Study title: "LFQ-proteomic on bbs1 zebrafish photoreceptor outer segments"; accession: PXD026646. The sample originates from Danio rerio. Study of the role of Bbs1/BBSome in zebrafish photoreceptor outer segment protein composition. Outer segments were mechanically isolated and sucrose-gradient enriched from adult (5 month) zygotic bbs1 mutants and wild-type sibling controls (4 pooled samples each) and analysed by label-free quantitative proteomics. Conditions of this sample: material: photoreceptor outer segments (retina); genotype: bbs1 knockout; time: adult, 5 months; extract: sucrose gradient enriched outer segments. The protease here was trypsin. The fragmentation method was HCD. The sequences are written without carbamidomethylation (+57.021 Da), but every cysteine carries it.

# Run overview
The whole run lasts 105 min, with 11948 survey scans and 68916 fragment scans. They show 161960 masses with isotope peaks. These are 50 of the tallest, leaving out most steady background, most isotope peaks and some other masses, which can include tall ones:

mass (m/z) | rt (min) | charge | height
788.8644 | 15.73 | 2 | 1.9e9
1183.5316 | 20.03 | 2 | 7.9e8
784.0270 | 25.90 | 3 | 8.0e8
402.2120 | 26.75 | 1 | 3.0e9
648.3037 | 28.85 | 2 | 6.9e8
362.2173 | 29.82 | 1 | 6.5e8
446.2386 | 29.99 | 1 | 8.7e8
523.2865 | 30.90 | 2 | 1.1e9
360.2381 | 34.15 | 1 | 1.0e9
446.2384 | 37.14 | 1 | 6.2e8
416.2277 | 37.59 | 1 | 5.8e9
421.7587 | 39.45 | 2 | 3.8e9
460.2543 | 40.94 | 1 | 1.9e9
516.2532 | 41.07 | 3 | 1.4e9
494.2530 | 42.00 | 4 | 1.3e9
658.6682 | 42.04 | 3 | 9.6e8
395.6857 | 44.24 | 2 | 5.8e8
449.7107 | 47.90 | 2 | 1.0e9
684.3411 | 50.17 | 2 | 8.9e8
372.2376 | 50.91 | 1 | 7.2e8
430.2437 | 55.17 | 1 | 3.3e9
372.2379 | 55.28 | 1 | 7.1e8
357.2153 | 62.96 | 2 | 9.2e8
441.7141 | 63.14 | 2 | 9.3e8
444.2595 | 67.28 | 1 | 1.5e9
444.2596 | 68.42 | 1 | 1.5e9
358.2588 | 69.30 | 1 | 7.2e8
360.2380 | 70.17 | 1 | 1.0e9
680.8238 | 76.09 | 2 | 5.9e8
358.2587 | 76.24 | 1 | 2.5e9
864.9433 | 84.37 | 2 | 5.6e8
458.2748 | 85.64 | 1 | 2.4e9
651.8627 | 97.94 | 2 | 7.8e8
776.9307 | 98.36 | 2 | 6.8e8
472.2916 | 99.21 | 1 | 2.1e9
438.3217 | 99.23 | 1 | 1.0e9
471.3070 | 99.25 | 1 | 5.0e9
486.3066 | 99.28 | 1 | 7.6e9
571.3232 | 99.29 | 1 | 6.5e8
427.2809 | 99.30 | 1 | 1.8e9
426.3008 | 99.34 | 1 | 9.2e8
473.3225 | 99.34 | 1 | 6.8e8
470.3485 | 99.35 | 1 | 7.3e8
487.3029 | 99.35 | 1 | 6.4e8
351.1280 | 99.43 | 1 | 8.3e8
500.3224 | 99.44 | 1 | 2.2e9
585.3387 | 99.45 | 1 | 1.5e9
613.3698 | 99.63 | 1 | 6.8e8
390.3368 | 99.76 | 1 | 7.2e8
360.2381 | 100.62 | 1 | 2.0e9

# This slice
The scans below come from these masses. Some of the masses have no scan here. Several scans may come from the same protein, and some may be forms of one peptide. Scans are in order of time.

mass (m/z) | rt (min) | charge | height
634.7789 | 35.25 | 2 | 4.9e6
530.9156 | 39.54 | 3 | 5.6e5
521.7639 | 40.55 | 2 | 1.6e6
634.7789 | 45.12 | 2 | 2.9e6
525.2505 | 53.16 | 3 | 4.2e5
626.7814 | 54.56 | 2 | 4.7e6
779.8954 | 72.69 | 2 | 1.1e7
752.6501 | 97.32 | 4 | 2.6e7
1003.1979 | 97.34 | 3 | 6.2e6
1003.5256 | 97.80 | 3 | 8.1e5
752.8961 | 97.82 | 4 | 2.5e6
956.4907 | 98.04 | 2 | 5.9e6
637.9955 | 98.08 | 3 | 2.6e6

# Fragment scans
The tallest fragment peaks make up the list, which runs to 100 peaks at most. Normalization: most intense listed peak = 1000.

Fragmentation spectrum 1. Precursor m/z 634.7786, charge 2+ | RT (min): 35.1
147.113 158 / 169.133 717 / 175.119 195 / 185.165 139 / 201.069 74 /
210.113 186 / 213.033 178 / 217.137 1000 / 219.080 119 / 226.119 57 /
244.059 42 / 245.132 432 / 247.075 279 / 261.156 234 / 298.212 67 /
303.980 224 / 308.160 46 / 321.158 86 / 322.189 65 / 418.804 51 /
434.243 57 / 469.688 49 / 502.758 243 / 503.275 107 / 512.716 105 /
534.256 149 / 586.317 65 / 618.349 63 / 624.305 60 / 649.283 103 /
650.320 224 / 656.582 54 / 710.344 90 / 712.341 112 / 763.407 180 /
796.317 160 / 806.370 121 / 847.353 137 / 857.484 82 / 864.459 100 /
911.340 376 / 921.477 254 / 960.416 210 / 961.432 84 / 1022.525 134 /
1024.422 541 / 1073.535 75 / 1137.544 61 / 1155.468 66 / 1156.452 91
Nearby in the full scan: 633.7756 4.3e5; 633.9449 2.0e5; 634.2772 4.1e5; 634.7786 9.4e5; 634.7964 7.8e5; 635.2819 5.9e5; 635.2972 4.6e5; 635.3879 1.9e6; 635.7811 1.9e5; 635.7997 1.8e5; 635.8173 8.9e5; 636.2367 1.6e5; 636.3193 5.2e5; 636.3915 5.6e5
Matched peaks:
147.113 y1
261.156 y2
534.256 y5
649.283 y6
796.317 y7
911.340 y8
1024.422 y9
512.716 y9^2
1155.468 y10
245.132 b2
217.137 a2
Possible identities:
* LMLDM[+15.9949]DGTDNK [99%]
Source protein: phosphopyruvate hydratase (eno1a, Q6IQP5)
Looks chimeric with: MDTGTIM[+15.9949]EQVK [z=2] - b2 247.075, y5 650.320, y6 763.407, y8 921.477, y9 1022.525, y10 1137.544

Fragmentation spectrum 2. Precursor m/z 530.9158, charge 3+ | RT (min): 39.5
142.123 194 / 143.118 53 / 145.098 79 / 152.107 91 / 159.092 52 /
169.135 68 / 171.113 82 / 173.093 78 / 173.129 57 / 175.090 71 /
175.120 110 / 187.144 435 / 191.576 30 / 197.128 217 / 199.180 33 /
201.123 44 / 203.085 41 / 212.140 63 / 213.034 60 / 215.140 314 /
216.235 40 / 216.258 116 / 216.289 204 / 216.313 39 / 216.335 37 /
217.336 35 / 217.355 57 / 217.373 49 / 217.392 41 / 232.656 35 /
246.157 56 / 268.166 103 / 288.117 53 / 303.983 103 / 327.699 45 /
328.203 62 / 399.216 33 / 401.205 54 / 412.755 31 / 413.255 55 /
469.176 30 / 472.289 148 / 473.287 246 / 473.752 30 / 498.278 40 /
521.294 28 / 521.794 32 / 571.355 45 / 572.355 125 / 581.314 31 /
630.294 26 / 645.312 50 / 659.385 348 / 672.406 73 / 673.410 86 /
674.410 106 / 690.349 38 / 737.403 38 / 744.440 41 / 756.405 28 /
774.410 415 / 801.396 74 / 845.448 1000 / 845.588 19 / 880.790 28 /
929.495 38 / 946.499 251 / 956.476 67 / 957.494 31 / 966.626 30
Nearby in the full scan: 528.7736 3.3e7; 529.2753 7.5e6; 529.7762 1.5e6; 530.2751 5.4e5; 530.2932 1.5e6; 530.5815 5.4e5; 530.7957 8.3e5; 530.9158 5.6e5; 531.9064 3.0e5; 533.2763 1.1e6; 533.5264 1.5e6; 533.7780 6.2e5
Matched peaks:
175.120 y1
399.216 y3
498.278 y4
645.312 y5
801.396 y7
401.205 y7^2
630.294 y11^2
203.085 b2
581.314 y5-64
737.403 y7-64
175.090 a2
159.092 imm W
Possible identities:
* MAQTNGWGVM[+15.9949]VSHR via the M+1 peak [75%]
Source protein: phosphopyruvate hydratase (eno1a, Q6IQP5), if the peptide is right

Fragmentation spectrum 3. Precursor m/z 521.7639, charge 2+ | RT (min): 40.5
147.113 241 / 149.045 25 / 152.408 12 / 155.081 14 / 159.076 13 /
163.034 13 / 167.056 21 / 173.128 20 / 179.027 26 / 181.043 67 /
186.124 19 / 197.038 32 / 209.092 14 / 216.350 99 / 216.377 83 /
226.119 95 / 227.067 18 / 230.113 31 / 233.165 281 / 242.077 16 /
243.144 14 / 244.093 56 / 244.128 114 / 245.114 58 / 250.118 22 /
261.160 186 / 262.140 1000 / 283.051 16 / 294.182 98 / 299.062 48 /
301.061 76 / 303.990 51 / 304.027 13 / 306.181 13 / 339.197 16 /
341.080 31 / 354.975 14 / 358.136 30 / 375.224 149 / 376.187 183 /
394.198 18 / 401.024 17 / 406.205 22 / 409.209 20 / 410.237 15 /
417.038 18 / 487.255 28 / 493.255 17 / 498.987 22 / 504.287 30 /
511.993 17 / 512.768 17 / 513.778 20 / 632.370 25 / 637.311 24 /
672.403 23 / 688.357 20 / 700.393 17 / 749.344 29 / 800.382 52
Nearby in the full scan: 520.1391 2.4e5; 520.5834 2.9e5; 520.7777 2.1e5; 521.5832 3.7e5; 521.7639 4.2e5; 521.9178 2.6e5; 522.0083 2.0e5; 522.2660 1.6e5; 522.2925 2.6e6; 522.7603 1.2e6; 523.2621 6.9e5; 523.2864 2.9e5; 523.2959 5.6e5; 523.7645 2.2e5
Matched peaks:
147.113 y1
294.182 y2
409.209 y3
637.311 y5
800.382 y6
493.255 y8^2
243.144 b3
406.205 b4
749.344 b7
504.287 y4-18
226.119 b3-17
512.768 prec-18^2
Possible identities:
* GGKYDLDFK [99%]
Source protein: phosphopyruvate hydratase (eno1a, Q6IQP5)

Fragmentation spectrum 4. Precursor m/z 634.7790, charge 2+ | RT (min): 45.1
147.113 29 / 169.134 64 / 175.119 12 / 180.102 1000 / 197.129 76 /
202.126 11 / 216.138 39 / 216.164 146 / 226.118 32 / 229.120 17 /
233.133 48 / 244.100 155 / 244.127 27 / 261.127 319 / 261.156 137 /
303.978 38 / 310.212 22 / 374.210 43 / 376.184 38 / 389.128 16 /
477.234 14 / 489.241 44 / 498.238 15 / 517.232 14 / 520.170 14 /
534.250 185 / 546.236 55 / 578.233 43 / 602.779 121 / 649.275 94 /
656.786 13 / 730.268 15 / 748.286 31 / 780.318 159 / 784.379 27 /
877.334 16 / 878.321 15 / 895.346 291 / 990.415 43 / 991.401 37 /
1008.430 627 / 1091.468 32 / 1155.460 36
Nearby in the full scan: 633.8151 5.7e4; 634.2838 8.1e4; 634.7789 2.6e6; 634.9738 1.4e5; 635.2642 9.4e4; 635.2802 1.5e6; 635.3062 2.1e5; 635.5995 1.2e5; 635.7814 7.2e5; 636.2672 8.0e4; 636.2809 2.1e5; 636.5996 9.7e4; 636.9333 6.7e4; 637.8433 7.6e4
The same precursor as scan 1, but 10 min later. A modification may sit on another residue here, which would move the fragments between the two sites. The peaks in common include scan 1's y1, y2, y5, y6 and y10.
Matched peaks:
147.113 y1
261.156 y2
376.184 y3
477.234 y4
534.250 y5
649.275 y6
780.318 y7
895.346 y8
1008.430 y9
1155.460 y10
578.233 y10^2
261.127 b2
374.210 b3
489.241 b4
244.127 y2-17
517.232 y5-17
877.334 y8-18
878.321 y8-17
990.415 y9-18
991.401 y9-17
1091.468 y10-64
546.236 y10-64^2
197.129 b2-64
310.212 b3-64
233.133 a2
602.779 prec-64^2
229.120 internal LD
389.128 internal DGTD
Possible identities:
* LM[+15.9949]LDMDGTDNK [99%]
Source protein: phosphopyruvate hydratase (eno1a, Q6IQP5)

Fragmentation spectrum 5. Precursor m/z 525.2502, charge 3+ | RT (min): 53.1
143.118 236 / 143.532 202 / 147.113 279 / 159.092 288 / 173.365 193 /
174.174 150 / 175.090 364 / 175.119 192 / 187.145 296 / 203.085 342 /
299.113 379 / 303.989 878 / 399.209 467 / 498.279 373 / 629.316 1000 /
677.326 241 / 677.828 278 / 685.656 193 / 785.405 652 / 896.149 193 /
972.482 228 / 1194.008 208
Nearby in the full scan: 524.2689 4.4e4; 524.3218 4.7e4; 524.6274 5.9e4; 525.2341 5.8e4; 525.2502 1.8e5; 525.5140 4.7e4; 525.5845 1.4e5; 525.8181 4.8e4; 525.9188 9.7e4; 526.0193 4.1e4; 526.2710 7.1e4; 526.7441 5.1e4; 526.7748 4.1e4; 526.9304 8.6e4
Matched peaks:
175.119 y1
399.209 y3
498.279 y4
629.316 y5
785.405 y7
203.085 b2
677.326 y12-18^2
677.828 y12-17^2
175.090 a2
159.092 imm W
Possible identities:
* MAQTNGWGVMVSHR [90%]
Source protein: phosphopyruvate hydratase (eno1a, Q6IQP5)

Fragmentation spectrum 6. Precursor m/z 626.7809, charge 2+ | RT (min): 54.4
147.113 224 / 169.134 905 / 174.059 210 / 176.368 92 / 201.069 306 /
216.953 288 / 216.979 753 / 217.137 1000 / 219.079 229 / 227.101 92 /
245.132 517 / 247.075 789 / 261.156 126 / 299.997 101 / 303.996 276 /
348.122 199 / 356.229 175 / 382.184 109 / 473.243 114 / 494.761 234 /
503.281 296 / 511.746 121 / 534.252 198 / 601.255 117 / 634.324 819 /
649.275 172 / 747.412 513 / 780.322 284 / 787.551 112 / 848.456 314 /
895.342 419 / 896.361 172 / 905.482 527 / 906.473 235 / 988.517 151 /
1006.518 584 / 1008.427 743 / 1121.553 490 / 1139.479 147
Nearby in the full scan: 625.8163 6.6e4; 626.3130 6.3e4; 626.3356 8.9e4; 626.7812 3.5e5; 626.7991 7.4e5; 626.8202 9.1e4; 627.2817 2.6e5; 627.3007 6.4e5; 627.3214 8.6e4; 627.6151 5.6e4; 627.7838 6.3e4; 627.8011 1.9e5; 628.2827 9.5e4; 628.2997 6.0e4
Compared with scan 1, the neutral mass is about 16.00 Da lighter. Recurring here: scan 1's b2, y1, y2, y5 and y6. Moved by the same mass: scan 1's y7 to 780.322, y8 to 895.342, y9 to 1008.427, y10 to 1139.479.
Matched peaks:
147.113 y1
261.156 y2
534.252 y5
649.275 y6
780.322 y7
895.342 y8
1008.427 y9
1139.479 y10
245.132 b2
473.243 b4
217.137 a2
Possible identities:
* LMLDMDGTDNK [99%]
Source protein: phosphopyruvate hydratase (eno1a, Q6IQP5)
Looks chimeric with: MDTGTIMEQVK [z=2] - b2 247.075, b3 348.122, y4 503.281, y5 634.324, y6 747.412, y7 848.456, y8 905.482, y9 1006.518, y10 1121.553

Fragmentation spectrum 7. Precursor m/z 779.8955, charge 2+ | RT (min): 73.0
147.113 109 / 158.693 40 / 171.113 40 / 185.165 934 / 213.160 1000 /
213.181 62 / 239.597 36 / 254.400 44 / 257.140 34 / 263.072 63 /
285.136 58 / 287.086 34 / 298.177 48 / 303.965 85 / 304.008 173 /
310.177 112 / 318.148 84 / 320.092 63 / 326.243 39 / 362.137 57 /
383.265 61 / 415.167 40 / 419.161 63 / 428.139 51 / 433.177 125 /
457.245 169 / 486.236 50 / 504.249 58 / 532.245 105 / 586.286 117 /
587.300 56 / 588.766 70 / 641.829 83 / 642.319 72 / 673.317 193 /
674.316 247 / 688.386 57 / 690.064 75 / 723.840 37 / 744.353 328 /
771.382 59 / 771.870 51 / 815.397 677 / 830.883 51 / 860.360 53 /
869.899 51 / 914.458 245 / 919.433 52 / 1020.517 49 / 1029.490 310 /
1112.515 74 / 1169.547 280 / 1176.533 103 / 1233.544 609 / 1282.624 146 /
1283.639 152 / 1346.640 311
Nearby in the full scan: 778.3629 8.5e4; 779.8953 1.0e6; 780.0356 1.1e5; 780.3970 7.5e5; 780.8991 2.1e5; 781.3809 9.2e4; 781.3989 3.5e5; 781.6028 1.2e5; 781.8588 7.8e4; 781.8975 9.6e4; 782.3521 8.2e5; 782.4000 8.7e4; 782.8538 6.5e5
Matched peaks:
147.113 y1
310.177 y2
457.245 y3
586.286 y4
673.317 y5
744.353 y6
815.397 y7
914.458 y8
1029.490 y9
1176.533 y10
588.766 y10^2
1233.544 y11
1346.640 y12
213.160 b2
326.243 b3
383.265 b4
1169.547 y11-64
1282.624 y12-64
185.165 a2
771.382 prec-17^2
171.113 internal IG
263.072 internal M[+15.9949]D
318.148 internal IGM[+15.9949]
320.092 internal GM[+15.9949]D
362.137 internal M[+15.9949]DV
419.161 internal GM[+15.9949]DV
433.177 internal IGM[+15.9949]D
Possible identities:
* IVIGM[+15.9949]DVAASEFYK [99%]
Source protein: phosphopyruvate hydratase (eno1a, Q6IQP5)

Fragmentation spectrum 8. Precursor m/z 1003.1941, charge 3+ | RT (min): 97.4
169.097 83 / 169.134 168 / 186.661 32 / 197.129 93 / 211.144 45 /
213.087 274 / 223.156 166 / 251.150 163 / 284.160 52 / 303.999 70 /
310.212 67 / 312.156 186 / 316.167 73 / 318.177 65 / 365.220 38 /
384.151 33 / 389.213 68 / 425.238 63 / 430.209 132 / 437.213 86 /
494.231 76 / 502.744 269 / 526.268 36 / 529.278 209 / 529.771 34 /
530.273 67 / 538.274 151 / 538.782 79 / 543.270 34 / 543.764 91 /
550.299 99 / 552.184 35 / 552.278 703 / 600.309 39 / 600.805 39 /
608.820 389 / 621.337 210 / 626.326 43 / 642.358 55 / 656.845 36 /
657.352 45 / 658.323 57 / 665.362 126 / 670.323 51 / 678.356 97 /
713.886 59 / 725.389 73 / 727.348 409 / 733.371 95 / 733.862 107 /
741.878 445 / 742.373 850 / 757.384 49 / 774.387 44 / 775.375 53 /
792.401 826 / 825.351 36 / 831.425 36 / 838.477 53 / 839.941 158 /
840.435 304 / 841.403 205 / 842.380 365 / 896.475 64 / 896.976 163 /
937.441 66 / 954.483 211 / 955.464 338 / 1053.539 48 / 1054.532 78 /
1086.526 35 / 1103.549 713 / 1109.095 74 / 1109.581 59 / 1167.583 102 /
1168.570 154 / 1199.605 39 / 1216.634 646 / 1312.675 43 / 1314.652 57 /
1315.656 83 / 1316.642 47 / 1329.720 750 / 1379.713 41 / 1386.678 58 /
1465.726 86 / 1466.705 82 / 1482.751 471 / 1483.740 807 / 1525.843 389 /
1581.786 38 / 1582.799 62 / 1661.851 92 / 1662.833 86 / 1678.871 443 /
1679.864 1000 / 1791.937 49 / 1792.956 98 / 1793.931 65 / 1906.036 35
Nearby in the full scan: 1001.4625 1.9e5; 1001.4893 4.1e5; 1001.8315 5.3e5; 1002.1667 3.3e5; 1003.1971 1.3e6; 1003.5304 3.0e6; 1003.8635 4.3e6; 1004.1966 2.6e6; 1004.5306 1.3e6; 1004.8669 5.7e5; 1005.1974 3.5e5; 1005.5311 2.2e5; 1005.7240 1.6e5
Matched peaks:
318.177 y3
389.213 y4
526.268 y5
670.323 y7
727.348 y8
841.403 y9
954.483 y10
1053.539 y11
1167.583 y12
1314.652 y13
1482.751 y15
741.878 y15^2
1678.871 y17
839.941 y17^2
1791.937 y18
896.475 y18^2
251.150 b2
437.213 b4
550.299 b5
621.337 b6
678.356 b7
792.401 b8
502.744 b10^2
1103.549 b11
552.278 b11^2
1216.634 b12
608.820 b12^2
1329.720 b13
665.362 b13^2
713.886 b14^2
1525.843 b15
937.441 y10-17
1465.726 y15-17
733.371 y15-17^2
1661.851 y17-17
831.425 y17-17^2
774.387 b8-18
775.375 b8-17
494.231 b10-17^2
1086.526 b11-17
543.270 b11-18^2
543.764 b11-17^2
1199.605 b12-17
600.309 b12-17^2
1312.675 b13-17
656.845 b13-17^2
223.156 a2
169.097 internal PA
169.134 internal PV-28
197.129 internal PV
211.144 internal LP
213.087 internal PD
310.212 internal LPV
312.156 internal PDV
316.167 internal PAF
365.220 internal PVPA
384.151 internal GNPD
425.238 internal PDVI
430.209 internal PAFN
529.278 internal PAFNV
626.326 internal PVPAFN
642.358 internal PAFNVI
600.805 b12-17^2 iso1
657.352 b13-17^2 iso1
1315.656 y13 iso1
Possible identities:
* HIADLAGNPDVILPVPAFNVINGGSHAGNK [99%]
Source protein: phosphopyruvate hydratase (eno1a, Q6IQP5)

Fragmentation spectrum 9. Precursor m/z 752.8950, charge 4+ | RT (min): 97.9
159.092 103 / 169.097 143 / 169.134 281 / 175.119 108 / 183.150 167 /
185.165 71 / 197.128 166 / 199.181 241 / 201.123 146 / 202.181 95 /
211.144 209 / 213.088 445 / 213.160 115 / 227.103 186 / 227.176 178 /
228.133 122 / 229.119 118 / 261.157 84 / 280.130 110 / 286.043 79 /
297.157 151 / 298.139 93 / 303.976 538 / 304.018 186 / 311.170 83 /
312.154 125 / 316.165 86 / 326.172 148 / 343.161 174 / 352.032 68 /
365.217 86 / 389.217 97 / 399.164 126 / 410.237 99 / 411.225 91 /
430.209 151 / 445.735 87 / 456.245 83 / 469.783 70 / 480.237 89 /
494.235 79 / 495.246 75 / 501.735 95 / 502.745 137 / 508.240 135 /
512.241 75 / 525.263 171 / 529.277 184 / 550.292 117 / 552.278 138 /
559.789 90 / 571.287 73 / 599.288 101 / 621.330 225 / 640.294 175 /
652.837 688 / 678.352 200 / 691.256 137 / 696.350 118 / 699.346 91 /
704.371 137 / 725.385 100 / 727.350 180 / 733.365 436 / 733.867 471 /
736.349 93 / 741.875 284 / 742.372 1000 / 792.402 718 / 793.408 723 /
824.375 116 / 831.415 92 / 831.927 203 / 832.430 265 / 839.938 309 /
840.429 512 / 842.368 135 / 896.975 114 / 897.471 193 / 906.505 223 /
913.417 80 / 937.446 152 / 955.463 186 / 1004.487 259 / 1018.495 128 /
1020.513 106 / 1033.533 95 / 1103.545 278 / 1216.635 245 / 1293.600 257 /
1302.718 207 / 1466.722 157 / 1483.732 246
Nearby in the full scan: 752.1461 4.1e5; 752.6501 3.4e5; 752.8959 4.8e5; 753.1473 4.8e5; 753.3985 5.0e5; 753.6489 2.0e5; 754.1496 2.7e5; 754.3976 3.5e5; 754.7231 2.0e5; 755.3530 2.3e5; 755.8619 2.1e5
Relative to scan 8, this peptide measures about 0.99 Da heavier. The peaks in common include that scan's b7, b8, b10^2, b11, b11^2, b12, y4 and y8. Moved by the same mass, divided by the ion's charge: scan 8's y10 to 955.463, y15 to 1483.732, y15^2 to 742.372, y17^2 to 840.429, y18^2 to 896.975.
Matched peaks:
261.157 y2
389.217 y4
727.350 y8
842.368 y9
955.463 y10
1483.732 y15
742.372 y15^2
495.246 y15^3
840.429 y17^2
896.975 y18^2
550.292 b5
621.330 b6
311.170 b6^2
678.352 b7
792.402 b8
1004.487 b10
502.745 b10^2
1103.545 b11
552.278 b11^2
1216.635 b12
824.375 y9-18
937.446 y10-18
1466.722 y15-17
733.365 y15-18^2
733.867 y15-17^2
831.415 y17-18^2
831.927 y17-17^2
494.235 b10-17^2
312.154 internal PDV
316.165 internal PAF
343.161 internal IN[+0.9840]GG
365.217 internal PVPA
430.209 internal PAFN
529.277 internal PAFNV
793.408 b8 iso1
832.430 y17-17^2 iso1
897.471 y18^2 iso1
Possible identities:
* HIADLAGNPDVILPVPAFNVIN[+0.9840]GGSHAGNK [90%]
Source protein: phosphopyruvate hydratase (eno1a, Q6IQP5)

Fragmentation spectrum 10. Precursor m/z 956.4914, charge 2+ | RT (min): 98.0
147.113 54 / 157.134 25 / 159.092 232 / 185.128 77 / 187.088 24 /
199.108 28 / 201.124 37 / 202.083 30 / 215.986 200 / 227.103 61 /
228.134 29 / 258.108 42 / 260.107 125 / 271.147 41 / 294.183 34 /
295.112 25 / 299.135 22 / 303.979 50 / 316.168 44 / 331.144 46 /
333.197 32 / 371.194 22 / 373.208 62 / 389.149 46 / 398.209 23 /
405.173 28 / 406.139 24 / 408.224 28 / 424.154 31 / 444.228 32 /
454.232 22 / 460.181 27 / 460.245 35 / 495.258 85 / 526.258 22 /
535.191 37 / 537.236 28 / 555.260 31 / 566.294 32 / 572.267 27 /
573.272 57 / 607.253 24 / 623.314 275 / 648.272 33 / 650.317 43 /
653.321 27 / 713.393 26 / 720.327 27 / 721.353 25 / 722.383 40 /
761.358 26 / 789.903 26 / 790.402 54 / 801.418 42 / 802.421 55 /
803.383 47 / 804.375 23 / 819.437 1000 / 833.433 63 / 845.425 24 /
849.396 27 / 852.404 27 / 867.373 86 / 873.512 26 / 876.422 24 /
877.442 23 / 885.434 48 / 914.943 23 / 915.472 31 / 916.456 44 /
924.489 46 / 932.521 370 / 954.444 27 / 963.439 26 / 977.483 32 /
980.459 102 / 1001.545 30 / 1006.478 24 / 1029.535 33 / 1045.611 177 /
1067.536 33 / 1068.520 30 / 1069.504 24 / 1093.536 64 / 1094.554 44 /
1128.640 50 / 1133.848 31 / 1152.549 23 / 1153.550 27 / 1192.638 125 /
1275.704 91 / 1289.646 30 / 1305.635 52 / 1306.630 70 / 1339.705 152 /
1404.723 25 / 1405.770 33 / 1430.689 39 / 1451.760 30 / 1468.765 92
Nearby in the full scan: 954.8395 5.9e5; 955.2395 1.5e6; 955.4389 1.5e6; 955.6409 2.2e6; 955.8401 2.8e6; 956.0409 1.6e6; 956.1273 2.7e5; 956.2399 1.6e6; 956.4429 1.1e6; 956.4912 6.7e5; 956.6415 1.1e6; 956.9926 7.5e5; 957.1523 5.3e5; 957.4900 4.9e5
Matched peaks:
147.113 y1
294.183 y2
408.224 y3
495.258 y4
566.294 y5
623.314 y6
722.383 y7
819.437 y8
932.521 y9
1045.611 y10
1192.638 y11
1339.705 y12
1468.765 y13
185.128 b2
316.168 b3
444.228 b4
573.272 b5
867.373 b7
980.459 b8
1093.536 b9
801.418 y8-18
1128.640 y11-64
1275.704 y12-64
789.903 y14-18^2
790.402 y14-17^2
555.260 b5-18
916.456 b8-64
963.439 b8-17
157.134 a2
924.489 prec-64^2
202.083 internal SN
228.134 internal VGA
258.108 internal QE
260.107 internal MQ
295.112 internal FM[+15.9949]
331.144 internal AMQ
389.149 internal MQE
424.154 internal EFM[+15.9949]
537.236 internal EFM[+15.9949]I
Possible identities:
* LAMQEFM[+15.9949]ILPVGASNFK [99%]
Source protein: phosphopyruvate hydratase (eno1a, Q6IQP5)

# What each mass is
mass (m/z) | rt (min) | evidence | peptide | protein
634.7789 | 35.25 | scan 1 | LMLDM[+15.9949]DGTDNK | eno1a
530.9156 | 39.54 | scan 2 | MAQTNGWGVM[+15.9949]VSHR via the M+1 peak (uncertain) | eno1a, if the peptide is right
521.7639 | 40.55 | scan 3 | GGKYDLDFK | eno1a
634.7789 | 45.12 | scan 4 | LM[+15.9949]LDMDGTDNK | eno1a
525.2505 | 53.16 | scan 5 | MAQTNGWGVMVSHR | eno1a
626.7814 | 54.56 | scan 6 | LMLDMDGTDNK | eno1a
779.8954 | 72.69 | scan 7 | IVIGM[+15.9949]DVAASEFYK | eno1a
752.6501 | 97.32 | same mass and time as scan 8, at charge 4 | HIADLAGNPDVILPVPAFNVINGGSHAGNK | eno1a
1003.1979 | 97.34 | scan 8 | HIADLAGNPDVILPVPAFNVINGGSHAGNK | eno1a
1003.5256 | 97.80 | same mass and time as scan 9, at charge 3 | HIADLAGNPDVILPVPAFNVIN[+0.9840]GGSHAGNK | eno1a
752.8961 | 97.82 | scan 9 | HIADLAGNPDVILPVPAFNVIN[+0.9840]GGSHAGNK | eno1a
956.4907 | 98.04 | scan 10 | LAMQEFM[+15.9949]ILPVGASNFK | eno1a
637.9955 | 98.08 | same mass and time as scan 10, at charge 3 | LAMQEFM[+15.9949]ILPVGASNFK | eno1a

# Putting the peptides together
- Scans 1, 3, 4, 5, 6, 7, 8, 9 and 10: 6 peptides of phosphopyruvate hydratase (eno1a, Q6IQP5). These scans cover residues 93-103, 133-179, 240-262 and 359-372 of its 432 residues. Scan 2 may belong here too.